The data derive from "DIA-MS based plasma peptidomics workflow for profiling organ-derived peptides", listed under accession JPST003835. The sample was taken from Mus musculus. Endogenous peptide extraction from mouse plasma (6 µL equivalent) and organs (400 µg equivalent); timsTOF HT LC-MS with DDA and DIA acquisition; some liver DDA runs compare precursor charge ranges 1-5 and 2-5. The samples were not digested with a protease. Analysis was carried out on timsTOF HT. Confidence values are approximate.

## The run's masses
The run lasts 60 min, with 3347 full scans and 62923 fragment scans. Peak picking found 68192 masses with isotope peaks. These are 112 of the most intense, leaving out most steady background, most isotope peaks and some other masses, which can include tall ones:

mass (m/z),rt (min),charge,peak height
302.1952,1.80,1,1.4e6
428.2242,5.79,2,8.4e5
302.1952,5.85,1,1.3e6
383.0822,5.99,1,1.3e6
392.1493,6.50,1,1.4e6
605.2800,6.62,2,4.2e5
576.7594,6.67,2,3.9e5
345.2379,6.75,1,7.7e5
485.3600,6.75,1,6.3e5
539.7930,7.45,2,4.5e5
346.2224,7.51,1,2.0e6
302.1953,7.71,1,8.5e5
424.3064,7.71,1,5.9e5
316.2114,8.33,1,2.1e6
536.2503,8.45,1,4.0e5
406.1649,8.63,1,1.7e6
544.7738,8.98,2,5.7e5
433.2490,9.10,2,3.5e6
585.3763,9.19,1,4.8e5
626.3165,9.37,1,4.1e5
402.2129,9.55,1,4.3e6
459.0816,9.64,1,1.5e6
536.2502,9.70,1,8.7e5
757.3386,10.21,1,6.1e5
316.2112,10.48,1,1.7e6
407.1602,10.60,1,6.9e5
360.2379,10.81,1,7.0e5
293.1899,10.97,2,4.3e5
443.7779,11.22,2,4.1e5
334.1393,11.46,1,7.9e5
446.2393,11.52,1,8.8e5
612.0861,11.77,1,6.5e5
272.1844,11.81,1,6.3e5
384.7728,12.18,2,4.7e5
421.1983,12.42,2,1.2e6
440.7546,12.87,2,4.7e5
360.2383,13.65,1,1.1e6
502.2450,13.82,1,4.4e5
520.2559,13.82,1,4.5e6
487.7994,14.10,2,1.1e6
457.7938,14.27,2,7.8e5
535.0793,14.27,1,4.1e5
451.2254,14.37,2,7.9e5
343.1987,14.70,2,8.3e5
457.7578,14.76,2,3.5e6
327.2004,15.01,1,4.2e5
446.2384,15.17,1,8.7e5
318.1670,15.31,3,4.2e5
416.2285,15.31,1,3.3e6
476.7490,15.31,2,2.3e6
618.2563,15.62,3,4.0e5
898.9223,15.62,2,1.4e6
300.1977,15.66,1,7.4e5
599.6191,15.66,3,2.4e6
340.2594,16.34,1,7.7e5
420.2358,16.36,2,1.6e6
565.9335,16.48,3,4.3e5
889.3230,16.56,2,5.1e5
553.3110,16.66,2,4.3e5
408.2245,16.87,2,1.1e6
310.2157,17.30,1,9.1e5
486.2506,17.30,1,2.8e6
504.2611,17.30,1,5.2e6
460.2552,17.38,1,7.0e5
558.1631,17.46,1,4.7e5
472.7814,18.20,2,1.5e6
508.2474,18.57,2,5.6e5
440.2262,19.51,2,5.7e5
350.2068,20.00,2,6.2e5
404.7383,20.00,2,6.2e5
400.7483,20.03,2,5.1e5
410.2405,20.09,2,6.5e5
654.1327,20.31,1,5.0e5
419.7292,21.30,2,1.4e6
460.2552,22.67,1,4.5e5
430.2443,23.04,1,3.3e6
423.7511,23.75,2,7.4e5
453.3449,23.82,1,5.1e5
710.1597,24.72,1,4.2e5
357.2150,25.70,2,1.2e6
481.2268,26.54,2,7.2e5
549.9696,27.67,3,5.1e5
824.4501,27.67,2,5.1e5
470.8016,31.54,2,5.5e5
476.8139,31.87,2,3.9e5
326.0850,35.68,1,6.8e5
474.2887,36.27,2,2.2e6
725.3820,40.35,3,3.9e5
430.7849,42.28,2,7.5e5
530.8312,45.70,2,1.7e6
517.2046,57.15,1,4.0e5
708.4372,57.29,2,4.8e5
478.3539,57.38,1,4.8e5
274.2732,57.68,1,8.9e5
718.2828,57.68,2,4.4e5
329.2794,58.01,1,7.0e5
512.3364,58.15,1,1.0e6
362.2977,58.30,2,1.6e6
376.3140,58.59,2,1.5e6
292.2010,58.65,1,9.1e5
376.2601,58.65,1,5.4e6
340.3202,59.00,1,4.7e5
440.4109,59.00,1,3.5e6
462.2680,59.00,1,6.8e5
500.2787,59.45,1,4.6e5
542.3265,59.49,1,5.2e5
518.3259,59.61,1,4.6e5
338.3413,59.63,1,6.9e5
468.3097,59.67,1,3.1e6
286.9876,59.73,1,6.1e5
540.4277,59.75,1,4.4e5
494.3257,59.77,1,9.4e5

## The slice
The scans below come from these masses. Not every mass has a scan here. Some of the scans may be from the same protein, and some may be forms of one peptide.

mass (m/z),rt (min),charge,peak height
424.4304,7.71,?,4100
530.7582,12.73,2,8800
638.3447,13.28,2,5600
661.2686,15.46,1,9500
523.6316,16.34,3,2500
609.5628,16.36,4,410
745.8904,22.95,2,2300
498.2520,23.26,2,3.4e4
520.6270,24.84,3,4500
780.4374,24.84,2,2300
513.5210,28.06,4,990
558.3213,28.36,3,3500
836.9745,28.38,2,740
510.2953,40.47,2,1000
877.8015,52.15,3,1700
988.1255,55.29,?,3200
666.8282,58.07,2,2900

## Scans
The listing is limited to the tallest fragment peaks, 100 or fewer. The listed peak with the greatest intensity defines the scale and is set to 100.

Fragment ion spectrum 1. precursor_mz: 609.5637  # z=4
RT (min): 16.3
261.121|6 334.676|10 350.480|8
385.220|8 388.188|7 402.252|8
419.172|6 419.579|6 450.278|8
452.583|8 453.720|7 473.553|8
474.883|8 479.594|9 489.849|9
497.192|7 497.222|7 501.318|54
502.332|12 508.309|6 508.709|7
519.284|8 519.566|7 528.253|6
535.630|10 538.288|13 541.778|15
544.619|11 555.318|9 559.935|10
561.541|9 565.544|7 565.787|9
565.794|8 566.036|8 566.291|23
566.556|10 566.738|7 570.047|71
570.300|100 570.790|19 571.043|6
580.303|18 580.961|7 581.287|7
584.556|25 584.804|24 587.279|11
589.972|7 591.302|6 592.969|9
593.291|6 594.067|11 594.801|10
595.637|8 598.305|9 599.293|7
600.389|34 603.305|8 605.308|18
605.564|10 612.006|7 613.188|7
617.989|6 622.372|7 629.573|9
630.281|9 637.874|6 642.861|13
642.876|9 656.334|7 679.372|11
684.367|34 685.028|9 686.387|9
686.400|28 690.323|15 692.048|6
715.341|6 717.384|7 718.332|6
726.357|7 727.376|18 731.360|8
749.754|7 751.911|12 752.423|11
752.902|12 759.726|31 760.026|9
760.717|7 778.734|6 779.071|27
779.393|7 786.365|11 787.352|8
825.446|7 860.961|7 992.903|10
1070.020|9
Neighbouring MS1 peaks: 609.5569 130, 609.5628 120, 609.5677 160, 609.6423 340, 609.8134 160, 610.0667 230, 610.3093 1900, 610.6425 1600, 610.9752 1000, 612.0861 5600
Fragment matches: 385.22 -> y3-NH3, 402.25 -> y3, 450.28 -> y8++, 501.32 -> y4, 570.05 -> y20++++, 570.30 -> y20++++ isotope, 600.39 -> y5, 605.31 -> precursor-NH3++++, 605.56 -> precursor-NH3++++ isotope, 642.88 -> y11++, 684.37 -> y18+++, 686.39 -> y12++, 727.38 -> y19+++, 751.91 -> y13++, 759.73 -> y20+++, 778.73 -> y21+++, 786.37 -> b8, 825.45 -> y14++, 860.96 -> y15++
Call: TGPESDKAFMSKQEGNKVVNRL - 99%
Source protein: Osteocalcin-related protein (Bglap3, P54615)

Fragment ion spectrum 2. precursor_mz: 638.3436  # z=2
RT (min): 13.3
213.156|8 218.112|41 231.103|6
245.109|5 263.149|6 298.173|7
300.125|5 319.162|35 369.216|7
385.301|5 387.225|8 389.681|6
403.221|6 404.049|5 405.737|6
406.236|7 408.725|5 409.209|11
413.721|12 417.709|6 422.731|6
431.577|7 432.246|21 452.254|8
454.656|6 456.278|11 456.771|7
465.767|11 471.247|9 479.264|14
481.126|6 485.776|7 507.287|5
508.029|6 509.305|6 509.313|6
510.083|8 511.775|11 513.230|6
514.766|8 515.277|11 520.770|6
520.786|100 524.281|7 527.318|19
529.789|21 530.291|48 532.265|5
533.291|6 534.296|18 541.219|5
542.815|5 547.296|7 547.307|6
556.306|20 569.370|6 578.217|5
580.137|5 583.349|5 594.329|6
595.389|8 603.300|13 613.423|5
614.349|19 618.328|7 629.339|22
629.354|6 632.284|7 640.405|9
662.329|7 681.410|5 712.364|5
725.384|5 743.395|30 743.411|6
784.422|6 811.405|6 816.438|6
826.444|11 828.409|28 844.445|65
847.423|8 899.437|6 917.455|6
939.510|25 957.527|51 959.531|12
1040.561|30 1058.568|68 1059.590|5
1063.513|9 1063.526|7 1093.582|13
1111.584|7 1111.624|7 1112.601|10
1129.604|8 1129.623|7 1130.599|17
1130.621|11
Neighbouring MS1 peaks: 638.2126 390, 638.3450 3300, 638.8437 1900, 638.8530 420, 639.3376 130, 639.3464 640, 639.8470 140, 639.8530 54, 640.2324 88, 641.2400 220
Fragment matches: 213.16 -> b2, 218.11 -> y2, 319.16 -> y3, 387.23 -> internal-TLTA, 413.72 -> b8-H2O++, 422.73 -> b8++, 432.25 -> y4, 456.28 -> b4, 479.26 -> b9++, 509.31 -> b5-H2O, 515.28 -> y5-H2O, 520.79 -> b10-H2O++, 527.32 -> b5, 529.79 -> b10++, 532.27 -> y10++, 533.29 -> y5, 556.31 -> b11-H2O++, 614.35 -> b6, 629.34 -> precursor-H2O++, 662.33 -> y6, 725.38 -> b7-H2O, 743.40 -> b7, 816.44 -> a8, 826.44 -> b8-H2O, 844.45 -> b8, 939.51 -> b9-H2O, 957.53 -> b9, 1040.56 -> b10-H2O, 1058.57 -> b10, 1063.53 -> y10, 1111.58 -> b11-H2O, 1112.60 -> b11-NH3, 1129.60 -> b11
Call: VIDKASETLTAQ - 99%
Source protein: Apolipoprotein A-I (Apoa1, Q00623)

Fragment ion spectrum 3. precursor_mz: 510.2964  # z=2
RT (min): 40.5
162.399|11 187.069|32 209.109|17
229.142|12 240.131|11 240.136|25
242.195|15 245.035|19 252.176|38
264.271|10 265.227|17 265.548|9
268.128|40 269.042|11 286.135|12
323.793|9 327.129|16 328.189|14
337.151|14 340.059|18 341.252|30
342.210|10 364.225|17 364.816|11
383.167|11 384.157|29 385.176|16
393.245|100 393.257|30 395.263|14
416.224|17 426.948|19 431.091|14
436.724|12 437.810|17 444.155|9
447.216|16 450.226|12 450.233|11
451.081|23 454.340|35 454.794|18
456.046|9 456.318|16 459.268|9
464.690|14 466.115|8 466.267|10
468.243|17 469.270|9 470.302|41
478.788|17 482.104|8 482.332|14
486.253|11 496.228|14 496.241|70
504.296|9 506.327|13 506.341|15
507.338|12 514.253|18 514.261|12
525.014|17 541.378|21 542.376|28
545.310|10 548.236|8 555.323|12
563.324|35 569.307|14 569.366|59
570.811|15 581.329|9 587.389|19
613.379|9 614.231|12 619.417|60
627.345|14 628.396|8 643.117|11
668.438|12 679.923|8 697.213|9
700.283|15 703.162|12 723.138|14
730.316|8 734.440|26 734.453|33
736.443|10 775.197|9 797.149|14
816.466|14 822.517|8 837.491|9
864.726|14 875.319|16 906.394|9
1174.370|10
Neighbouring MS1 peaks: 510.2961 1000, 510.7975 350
Fragment matches: 187.07 -> b2, 268.13 -> b3-H2O, 286.14 -> b3, 341.25 -> internal-IKV, 393.25 -> y3, 486.25 -> a5, 496.24 -> b5-H2O, 506.33 -> y4, 514.25 -> b5, 619.42 -> y5, 627.35 -> b6, 734.44 -> y6, 816.47 -> y7-NH3
Call: EGVDLIKVF - 95%
Source protein: Small ribosomal subunit protein mS22 (Mrps22, Q9CXW2)

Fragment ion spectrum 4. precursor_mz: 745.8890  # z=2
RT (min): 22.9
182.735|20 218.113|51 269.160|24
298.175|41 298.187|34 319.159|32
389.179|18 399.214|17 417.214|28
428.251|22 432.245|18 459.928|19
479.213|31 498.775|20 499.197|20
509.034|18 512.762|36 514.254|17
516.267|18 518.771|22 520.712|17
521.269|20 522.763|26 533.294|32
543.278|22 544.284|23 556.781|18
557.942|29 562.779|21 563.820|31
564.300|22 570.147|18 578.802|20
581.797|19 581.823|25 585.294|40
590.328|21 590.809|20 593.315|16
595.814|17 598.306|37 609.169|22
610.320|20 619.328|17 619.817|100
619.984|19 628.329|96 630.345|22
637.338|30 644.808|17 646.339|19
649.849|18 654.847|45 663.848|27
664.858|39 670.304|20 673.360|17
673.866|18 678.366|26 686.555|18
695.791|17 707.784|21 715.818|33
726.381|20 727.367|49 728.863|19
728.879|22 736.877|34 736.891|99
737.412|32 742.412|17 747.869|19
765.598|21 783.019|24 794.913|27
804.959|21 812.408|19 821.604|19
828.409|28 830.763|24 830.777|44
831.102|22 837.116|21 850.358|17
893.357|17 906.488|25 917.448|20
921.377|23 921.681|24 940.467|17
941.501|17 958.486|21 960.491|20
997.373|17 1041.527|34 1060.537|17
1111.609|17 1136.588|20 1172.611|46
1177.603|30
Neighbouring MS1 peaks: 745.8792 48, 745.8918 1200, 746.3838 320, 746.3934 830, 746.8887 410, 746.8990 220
Relative to scan 2, this peptide measures about 215.09 Da heavier. The peaks in common include that scan's y2, y3, y4 and y5. Moved by the same mass, divided by the ion's charge: that scan's b2 to 428.25 (b4 here), b5 to 742.41 (b7 here), b7 to 958.49 (b9 here), b9 to 1172.61 (b11 here), b10++ to 637.34 (b12++ here).
Fragment matches: 218.11 -> y2, 319.16 -> y3, 428.25 -> b4, 432.25 -> y4, 516.27 -> y5-NH3, 521.27 -> b10-H2O++, 533.29 -> y5, 543.28 -> b5, 628.33 -> b12-H2O++, 637.34 -> b12++, 663.85 -> b13-H2O++, 736.88 -> precursor-H2O++, 742.41 -> b7, 812.41 -> b8-NH3, 940.47 -> b9-H2O, 958.49 -> b9, 1041.53 -> b10-H2O, 1172.61 -> b11
Call: QSVIDKASETLTAQ - 90%
Source protein: Apolipoprotein A-I (Apoa1, Q00623)

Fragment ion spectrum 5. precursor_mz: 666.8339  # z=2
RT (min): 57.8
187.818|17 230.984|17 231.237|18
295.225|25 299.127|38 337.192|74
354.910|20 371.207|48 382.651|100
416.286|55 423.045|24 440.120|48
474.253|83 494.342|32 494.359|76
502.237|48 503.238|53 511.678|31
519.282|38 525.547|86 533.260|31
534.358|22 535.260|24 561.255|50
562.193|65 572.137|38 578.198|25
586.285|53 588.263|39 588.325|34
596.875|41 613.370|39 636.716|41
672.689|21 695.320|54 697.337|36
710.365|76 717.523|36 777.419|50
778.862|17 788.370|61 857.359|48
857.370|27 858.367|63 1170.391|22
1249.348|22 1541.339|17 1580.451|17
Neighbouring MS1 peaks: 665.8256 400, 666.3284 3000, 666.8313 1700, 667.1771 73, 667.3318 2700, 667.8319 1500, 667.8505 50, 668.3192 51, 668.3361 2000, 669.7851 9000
Fragment matches: none
Call: unknown

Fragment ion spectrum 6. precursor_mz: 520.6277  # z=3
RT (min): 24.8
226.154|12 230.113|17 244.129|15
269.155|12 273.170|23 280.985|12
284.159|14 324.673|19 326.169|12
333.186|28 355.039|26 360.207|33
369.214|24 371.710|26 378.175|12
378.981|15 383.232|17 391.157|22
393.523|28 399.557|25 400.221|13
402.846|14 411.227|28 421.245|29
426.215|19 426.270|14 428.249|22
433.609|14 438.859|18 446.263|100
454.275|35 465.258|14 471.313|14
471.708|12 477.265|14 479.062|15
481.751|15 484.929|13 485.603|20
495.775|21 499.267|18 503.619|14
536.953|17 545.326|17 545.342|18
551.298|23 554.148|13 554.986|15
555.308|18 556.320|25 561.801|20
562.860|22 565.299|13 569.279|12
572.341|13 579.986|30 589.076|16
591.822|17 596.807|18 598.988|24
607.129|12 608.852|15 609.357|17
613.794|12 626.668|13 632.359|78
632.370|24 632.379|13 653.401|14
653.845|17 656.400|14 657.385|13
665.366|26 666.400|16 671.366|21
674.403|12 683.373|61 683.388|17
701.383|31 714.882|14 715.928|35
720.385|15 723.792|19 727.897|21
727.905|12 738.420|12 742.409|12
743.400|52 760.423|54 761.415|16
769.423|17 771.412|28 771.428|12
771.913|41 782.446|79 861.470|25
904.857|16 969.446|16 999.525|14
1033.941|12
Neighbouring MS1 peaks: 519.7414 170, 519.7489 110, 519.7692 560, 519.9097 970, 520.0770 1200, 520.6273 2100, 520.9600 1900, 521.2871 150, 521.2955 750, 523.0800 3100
Fragment matches: 273.17 -> y5++, 326.17 -> b3-H2O, 371.71 -> y7-H2O++, 421.25 -> y8-H2O++, 428.25 -> y4-H2O, 446.26 -> y4, 454.28 -> b4-H2O, 499.27 -> b9-H2O++, 545.33 -> y5, 555.31 -> b5-H2O, 608.85 -> y11++, 609.36 -> y11++ isotope, 632.36 -> y6, 683.37 -> b6-H2O, 701.38 -> b6, 715.93 -> y13++, 742.41 -> y7-H2O, 743.40 -> y7-NH3, 760.42 -> y7, 782.45 -> b7-H2O
Call: ETLKTQVQSVIDKA - 99%
Source protein: Apolipoprotein A-I (Apoa1, Q00623)

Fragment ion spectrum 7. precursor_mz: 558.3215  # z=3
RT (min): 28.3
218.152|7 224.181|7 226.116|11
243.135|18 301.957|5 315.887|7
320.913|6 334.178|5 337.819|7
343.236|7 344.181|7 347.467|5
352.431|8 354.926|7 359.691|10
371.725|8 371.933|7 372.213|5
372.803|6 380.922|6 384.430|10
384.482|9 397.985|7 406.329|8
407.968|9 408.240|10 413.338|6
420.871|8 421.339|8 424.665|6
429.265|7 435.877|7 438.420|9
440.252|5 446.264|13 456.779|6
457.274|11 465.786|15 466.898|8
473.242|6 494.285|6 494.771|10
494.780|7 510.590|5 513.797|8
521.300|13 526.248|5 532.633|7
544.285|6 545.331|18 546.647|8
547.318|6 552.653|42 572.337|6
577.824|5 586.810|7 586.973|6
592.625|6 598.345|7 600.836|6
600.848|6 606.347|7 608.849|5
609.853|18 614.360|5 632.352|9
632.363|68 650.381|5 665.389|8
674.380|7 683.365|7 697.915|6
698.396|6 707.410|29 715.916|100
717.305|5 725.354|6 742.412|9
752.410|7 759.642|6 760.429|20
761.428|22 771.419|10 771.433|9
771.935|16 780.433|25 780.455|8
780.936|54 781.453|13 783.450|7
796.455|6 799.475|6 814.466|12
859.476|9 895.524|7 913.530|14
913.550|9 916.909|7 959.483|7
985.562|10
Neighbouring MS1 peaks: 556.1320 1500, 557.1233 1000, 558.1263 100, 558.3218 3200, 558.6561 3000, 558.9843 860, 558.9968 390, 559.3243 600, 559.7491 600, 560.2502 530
Compared with scan 6, the neutral mass is about 113.08 Da heavier. Recurring here: that scan's y4, y5, y6, y7, y11++ and y13++. Moved by the same mass: that scan's b6 to 814.47 (b7 here).
Fragment matches: 218.15 -> y2, 243.14 -> b2, 343.24 -> internal-TLK, 344.18 -> b3, 446.26 -> y4, 457.27 -> b4, 494.29 -> y9++, 521.30 -> b9++, 545.33 -> y5, 552.65 -> precursor-NH3+++, 608.85 -> y11++, 614.36 -> b11++, 632.36 -> y6, 665.39 -> y12++, 707.41 -> y13-NH3++, 715.92 -> y13++, 742.41 -> y7-H2O, 760.43 -> y7, 771.43 -> y14-H2O++, 771.94 -> y14-NH3++, 780.43 -> y14++, 783.45 -> b14-H2O++, 796.46 -> b7-H2O, 814.47 -> b7, 859.48 -> y8, 895.52 -> b8-H2O, 913.53 -> b8
Call: LETLKTQVQSVIDKA - 99%
Source protein: Apolipoprotein A-I (Apoa1, Q00623)

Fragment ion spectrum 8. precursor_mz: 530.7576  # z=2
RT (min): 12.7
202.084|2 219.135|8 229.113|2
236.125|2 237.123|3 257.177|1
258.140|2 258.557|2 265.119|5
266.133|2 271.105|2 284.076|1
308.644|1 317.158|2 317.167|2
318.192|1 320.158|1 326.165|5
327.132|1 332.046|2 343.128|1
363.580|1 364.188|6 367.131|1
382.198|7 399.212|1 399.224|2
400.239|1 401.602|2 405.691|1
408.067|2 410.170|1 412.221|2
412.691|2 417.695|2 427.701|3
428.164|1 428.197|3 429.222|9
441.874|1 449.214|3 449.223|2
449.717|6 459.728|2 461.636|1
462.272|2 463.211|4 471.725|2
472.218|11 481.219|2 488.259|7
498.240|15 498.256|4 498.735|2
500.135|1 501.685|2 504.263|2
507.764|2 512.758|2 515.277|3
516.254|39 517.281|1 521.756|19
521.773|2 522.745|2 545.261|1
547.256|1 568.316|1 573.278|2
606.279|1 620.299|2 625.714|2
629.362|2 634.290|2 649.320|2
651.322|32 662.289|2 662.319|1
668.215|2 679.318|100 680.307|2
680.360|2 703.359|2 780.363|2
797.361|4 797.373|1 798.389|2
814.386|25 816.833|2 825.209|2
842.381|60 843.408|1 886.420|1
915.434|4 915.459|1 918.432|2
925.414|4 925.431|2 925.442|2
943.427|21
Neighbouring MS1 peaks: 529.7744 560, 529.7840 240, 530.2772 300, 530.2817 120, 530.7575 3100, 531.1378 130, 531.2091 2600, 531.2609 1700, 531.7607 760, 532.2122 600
Fragment matches: 219.14 -> y2, 237.12 -> internal-YT-CO, 265.12 -> internal-YT, 327.13 -> internal-YY, 364.19 -> y3-H2O, 382.20 -> y3, 412.69 -> b7-H2O++, 429.22 -> b4, 463.21 -> b8-H2O++, 472.22 -> b8++, 488.26 -> a5, 498.24 -> b5-H2O, 516.25 -> b5, 521.76 -> precursor-H2O++, 545.26 -> y4, 651.32 -> a6, 662.29 -> b6-NH3, 679.32 -> b6, 814.39 -> a7, 842.38 -> b7, 915.43 -> a8, 925.41 -> b8-H2O, 943.43 -> b8
Call: RGSQSYYTV - 98%
Source protein: SWI/SNF-related matrix-associated actin-dependent regulator of chromatin subfamily A member 2 (Smarca2, Q6DIC0)

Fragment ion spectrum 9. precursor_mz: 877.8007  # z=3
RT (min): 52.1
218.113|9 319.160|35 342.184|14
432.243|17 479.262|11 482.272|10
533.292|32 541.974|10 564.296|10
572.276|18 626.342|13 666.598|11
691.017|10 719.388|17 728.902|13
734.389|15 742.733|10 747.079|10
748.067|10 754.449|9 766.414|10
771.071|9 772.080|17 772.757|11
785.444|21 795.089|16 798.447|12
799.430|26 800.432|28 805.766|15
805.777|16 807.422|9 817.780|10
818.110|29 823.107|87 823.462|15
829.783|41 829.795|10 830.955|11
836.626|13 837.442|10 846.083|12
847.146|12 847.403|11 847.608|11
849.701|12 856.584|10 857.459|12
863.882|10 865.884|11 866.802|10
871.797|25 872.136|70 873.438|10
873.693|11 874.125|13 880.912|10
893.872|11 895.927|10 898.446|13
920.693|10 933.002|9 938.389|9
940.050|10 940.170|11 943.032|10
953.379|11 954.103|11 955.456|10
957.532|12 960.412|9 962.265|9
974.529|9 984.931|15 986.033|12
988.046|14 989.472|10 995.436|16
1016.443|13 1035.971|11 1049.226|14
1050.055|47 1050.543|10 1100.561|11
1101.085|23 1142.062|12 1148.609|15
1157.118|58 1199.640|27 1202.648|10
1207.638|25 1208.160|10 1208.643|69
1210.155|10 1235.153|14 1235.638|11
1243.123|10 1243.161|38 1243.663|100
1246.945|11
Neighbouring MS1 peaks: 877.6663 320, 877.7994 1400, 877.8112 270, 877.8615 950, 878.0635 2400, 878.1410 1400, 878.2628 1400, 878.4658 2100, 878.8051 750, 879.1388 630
Compared with scan 4, the neutral mass is about 1140.62 Da heavier. Shared peaks include scan 4's y2, y3, y4 and y5. Shifted by that mass, divided by the ion's charge: scan 4's b12++ to 1207.64 (b22++ here).
Fragment matches: 218.11 -> y2, 319.16 -> y3, 342.18 -> b3, 432.24 -> y4, 533.29 -> y5, 572.28 -> b5, 626.34 -> b11-H2O++, 719.39 -> b13-H2O++, 871.80 -> precursor-H2O+++, 872.14 -> precursor-H2O+++ isotope, 933.00 -> b17-H2O++, 1050.06 -> b19++, 1148.61 -> b21-NH3++, 1157.12 -> b21++, 1207.64 -> b22++, 1243.16 -> b23++, 1243.66 -> b23++ isotope
Call: PMLETLKTQVQSVIDKASETLTAQ - 90%
Source protein: Apolipoprotein A-I (Apoa1, Q00623)

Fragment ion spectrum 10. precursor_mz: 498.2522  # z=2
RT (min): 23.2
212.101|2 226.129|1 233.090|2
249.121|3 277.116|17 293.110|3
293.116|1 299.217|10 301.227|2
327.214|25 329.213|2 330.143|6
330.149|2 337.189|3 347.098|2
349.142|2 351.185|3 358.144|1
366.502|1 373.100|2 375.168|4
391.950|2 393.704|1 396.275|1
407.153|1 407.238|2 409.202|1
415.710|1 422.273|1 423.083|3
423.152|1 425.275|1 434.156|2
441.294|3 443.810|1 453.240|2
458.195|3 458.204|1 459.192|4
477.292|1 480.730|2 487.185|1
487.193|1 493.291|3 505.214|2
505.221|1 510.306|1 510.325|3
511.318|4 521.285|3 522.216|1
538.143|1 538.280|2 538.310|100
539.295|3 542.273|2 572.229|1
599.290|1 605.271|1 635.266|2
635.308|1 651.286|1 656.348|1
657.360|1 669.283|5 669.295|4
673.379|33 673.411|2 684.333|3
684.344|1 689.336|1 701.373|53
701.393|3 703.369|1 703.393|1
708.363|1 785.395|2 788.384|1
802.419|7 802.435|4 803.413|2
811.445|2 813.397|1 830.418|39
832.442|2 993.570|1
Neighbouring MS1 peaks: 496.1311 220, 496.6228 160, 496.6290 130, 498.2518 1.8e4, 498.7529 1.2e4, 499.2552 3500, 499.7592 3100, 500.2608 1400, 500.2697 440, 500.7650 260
Fragment matches: 212.10 -> internal-PN, 277.12 -> y2-H2O, 293.12 -> internal-YE, 299.22 -> a3, 327.21 -> b3, 351.19 -> b6++, 375.17 -> internal-PNY, 407.15 -> internal-NYE, 407.24 -> b4-NH3, 415.71 -> b7++, 458.20 -> y3, 521.29 -> b5-NH3, 538.31 -> b5, 572.23 -> y4, 651.29 -> y5-H2O, 669.28 -> y5, 673.38 -> a6, 684.34 -> b6-NH3, 701.37 -> b6, 802.42 -> a7, 813.40 -> b7-NH3, 830.42 -> b7
Call: RGIPNYEF - 99%
Source protein: Ubiquitin recognition factor in ER-associated degradation protein 1 (Ufd1, P70362)

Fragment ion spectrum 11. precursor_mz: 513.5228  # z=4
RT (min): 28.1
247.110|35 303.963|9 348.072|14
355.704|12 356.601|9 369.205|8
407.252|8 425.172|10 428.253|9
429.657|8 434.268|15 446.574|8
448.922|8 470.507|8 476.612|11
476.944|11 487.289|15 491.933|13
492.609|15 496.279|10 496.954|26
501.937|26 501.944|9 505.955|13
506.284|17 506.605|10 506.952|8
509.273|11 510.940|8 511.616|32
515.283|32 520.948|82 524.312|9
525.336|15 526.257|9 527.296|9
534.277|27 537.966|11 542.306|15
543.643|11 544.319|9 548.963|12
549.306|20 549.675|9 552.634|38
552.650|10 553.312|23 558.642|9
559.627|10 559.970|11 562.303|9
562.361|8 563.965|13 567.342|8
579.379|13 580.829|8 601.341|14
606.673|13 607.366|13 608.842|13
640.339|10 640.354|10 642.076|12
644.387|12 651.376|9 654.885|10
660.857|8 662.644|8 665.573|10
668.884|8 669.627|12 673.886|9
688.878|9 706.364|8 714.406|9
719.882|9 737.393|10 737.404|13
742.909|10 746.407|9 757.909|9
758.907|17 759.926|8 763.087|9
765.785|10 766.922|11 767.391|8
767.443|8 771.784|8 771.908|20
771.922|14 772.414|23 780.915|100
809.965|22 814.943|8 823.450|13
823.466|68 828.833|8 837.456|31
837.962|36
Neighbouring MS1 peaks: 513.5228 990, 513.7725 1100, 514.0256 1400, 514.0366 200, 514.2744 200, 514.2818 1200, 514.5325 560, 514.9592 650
Fragment matches: 247.11 -> y2, 355.70 -> b7++, 407.25 -> internal-LRH, 491.93 -> b13+++, 520.95 -> b14+++, 534.28 -> b10++, 542.31 -> b5, 558.64 -> b15+++, 737.40 -> b13++, 771.91 -> b14-H2O++, 772.41 -> b14-NH3++, 780.92 -> b14++, 823.47 -> b8, 837.46 -> b15++, 837.96 -> b15++ isotope
Call: GEKARPALEDLRHSLMPM - 90%
Source protein: Apolipoprotein A-I (Apoa1, Q00623)

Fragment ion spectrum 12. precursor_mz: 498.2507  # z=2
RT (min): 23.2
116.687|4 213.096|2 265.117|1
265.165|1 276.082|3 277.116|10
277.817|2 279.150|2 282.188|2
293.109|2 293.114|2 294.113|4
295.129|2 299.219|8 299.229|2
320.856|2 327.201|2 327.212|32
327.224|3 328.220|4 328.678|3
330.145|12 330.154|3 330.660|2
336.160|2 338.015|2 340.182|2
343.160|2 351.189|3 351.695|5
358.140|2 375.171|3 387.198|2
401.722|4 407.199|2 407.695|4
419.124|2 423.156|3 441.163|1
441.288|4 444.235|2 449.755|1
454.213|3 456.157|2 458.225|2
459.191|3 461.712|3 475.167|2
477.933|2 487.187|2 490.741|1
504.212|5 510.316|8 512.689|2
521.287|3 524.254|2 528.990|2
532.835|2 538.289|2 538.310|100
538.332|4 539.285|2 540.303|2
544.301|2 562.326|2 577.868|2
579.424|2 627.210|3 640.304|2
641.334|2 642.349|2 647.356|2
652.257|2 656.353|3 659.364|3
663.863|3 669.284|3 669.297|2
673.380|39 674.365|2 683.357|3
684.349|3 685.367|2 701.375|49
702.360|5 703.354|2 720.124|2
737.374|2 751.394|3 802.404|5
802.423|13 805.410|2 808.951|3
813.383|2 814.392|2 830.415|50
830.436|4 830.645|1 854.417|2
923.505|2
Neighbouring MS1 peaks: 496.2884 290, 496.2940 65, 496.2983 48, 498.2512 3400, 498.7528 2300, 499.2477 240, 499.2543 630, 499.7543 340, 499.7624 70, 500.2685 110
The same precursor as scan 10 and at about the same time. The peaks in common include scan 10's b3, b5, b6, b6++, b7 and y5.
Fragment matches: 265.12 -> internal-YE-CO, 277.12 -> y2-H2O, 293.11 -> internal-YE, 295.13 -> y2, 299.22 -> a3, 327.21 -> b3, 351.19 -> b6++, 407.20 -> b7-NH3++, 504.21 -> internal-PNYE, 510.32 -> a5, 521.29 -> b5-NH3, 538.31 -> b5, 652.26 -> y5-NH3, 669.28 -> y5, 673.38 -> a6, 683.36 -> b6-H2O, 684.35 -> b6-NH3, 701.38 -> b6, 802.42 -> a7, 813.38 -> b7-NH3, 830.42 -> b7
Call: RGIPNYEF - 95%
Source protein: Ubiquitin recognition factor in ER-associated degradation protein 1 (Ufd1, P70362)

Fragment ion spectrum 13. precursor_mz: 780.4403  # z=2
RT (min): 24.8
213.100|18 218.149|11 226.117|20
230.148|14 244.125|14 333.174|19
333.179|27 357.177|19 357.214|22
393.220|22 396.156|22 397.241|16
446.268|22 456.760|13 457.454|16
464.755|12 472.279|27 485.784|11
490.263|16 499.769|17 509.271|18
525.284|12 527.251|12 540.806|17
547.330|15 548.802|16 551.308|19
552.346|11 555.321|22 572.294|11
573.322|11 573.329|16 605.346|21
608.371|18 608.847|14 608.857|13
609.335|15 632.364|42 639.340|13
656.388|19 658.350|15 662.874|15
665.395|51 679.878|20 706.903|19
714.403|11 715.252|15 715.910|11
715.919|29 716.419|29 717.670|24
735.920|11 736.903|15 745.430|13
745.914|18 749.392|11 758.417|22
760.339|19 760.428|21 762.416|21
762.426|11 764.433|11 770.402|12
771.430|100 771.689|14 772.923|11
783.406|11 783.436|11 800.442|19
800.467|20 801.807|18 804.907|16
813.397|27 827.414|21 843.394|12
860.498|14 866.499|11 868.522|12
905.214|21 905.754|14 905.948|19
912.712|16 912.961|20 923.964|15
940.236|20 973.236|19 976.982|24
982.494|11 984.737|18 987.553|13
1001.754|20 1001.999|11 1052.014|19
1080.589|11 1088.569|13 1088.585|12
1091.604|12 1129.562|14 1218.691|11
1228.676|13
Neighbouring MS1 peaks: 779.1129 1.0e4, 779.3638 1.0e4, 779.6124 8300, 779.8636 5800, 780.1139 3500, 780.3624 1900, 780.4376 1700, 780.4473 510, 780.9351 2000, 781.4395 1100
The same neutral mass as scan 6, in a different charge state and at about the same time. Recurring here: that scan's y4, y6, y7 and y11++.
Fragment matches: 218.15 -> y2, 333.18 -> y3, 357.21 -> internal-IDK, 446.27 -> y4, 464.76 -> b8++, 472.28 -> b4, 499.77 -> b9-NH3++, 548.80 -> b10-H2O++, 555.32 -> b5-H2O, 573.32 -> b5, 605.35 -> b11-H2O++, 608.85 -> y11++, 632.36 -> y6, 656.39 -> y12-H2O++, 665.40 -> y12++, 706.90 -> y13-H2O++, 715.91 -> y13++, 735.92 -> b13++, 760.43 -> y7, 771.43 -> precursor-H2O++, 783.44 -> b7-NH3, 800.44 -> b7, 987.55 -> y9, 1088.59 -> y10
Call: ETLKTQVQSVIDKA - 99%
Source protein: Apolipoprotein A-I (Apoa1, Q00623)

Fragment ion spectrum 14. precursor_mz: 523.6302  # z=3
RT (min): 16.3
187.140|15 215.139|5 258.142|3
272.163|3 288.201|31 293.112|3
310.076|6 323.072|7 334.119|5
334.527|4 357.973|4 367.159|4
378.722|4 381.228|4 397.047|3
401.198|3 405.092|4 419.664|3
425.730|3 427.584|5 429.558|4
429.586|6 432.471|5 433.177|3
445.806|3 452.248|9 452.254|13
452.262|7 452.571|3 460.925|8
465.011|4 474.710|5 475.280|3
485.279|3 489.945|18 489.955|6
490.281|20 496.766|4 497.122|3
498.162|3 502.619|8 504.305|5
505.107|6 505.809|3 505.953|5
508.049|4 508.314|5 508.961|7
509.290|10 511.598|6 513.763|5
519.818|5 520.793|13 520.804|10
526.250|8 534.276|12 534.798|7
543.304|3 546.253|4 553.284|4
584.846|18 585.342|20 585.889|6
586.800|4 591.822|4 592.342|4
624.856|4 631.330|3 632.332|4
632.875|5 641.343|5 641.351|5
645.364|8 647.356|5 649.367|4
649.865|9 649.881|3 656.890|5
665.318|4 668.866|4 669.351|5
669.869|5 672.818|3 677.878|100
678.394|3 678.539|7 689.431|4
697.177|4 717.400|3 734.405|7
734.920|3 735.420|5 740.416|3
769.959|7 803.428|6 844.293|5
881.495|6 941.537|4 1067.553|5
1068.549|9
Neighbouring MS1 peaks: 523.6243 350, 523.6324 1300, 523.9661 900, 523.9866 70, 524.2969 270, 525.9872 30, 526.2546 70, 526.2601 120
Fragment matches: 215.14 -> b2, 272.16 -> b3, 288.20 -> y2, 378.72 -> b7++, 401.20 -> b4, 452.25 -> y12+++, 485.28 -> y8++, 489.95 -> y13+++, 490.28 -> y13+++ isotope, 520.79 -> y9++, 526.25 -> internal-PALED, 584.85 -> y10++, 632.33 -> b12-H2O++, 641.34 -> b12++, 645.36 -> y5, 649.37 -> y11++, 668.87 -> y12-H2O++, 669.35 -> y12-NH3++, 677.88 -> y12++, 734.41 -> y13++
Call: TLGEKARPALEDLR - 99%
Source protein: Apolipoprotein A-I (Apoa1, Q00623)

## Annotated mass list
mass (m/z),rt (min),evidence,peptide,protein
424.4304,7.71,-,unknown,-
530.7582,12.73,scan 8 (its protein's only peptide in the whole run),RGSQSYYTV,Smarca2 (rests on one peptide)
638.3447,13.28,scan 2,VIDKASETLTAQ,Apoa1
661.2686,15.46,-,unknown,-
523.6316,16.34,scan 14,TLGEKARPALEDLR,Apoa1
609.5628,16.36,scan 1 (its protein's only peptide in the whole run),TGPESDKAFMSKQEGNKVVNRL,Bglap3 (rests on one peptide)
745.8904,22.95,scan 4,QSVIDKASETLTAQ,Apoa1
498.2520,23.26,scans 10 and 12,RGIPNYEF,Ufd1
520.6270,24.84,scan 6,ETLKTQVQSVIDKA,Apoa1
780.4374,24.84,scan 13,ETLKTQVQSVIDKA,Apoa1
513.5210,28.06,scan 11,GEKARPALEDLRHSLMPM,Apoa1
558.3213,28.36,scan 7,LETLKTQVQSVIDKA,Apoa1
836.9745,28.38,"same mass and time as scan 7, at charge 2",LETLKTQVQSVIDKA,Apoa1
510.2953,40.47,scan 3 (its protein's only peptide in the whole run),EGVDLIKVF,Mrps22 (rests on one peptide)
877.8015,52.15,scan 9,PMLETLKTQVQSVIDKASETLTAQ,Apoa1
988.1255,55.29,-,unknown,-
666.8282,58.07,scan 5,unknown,-

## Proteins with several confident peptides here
- Scans 2, 4, 6, 7, 9, 11, 13 and 14: 7 peptides of Apolipoprotein A-I (Apoa1, Q00623). These scans cover residues 223-264 of its 264 residues.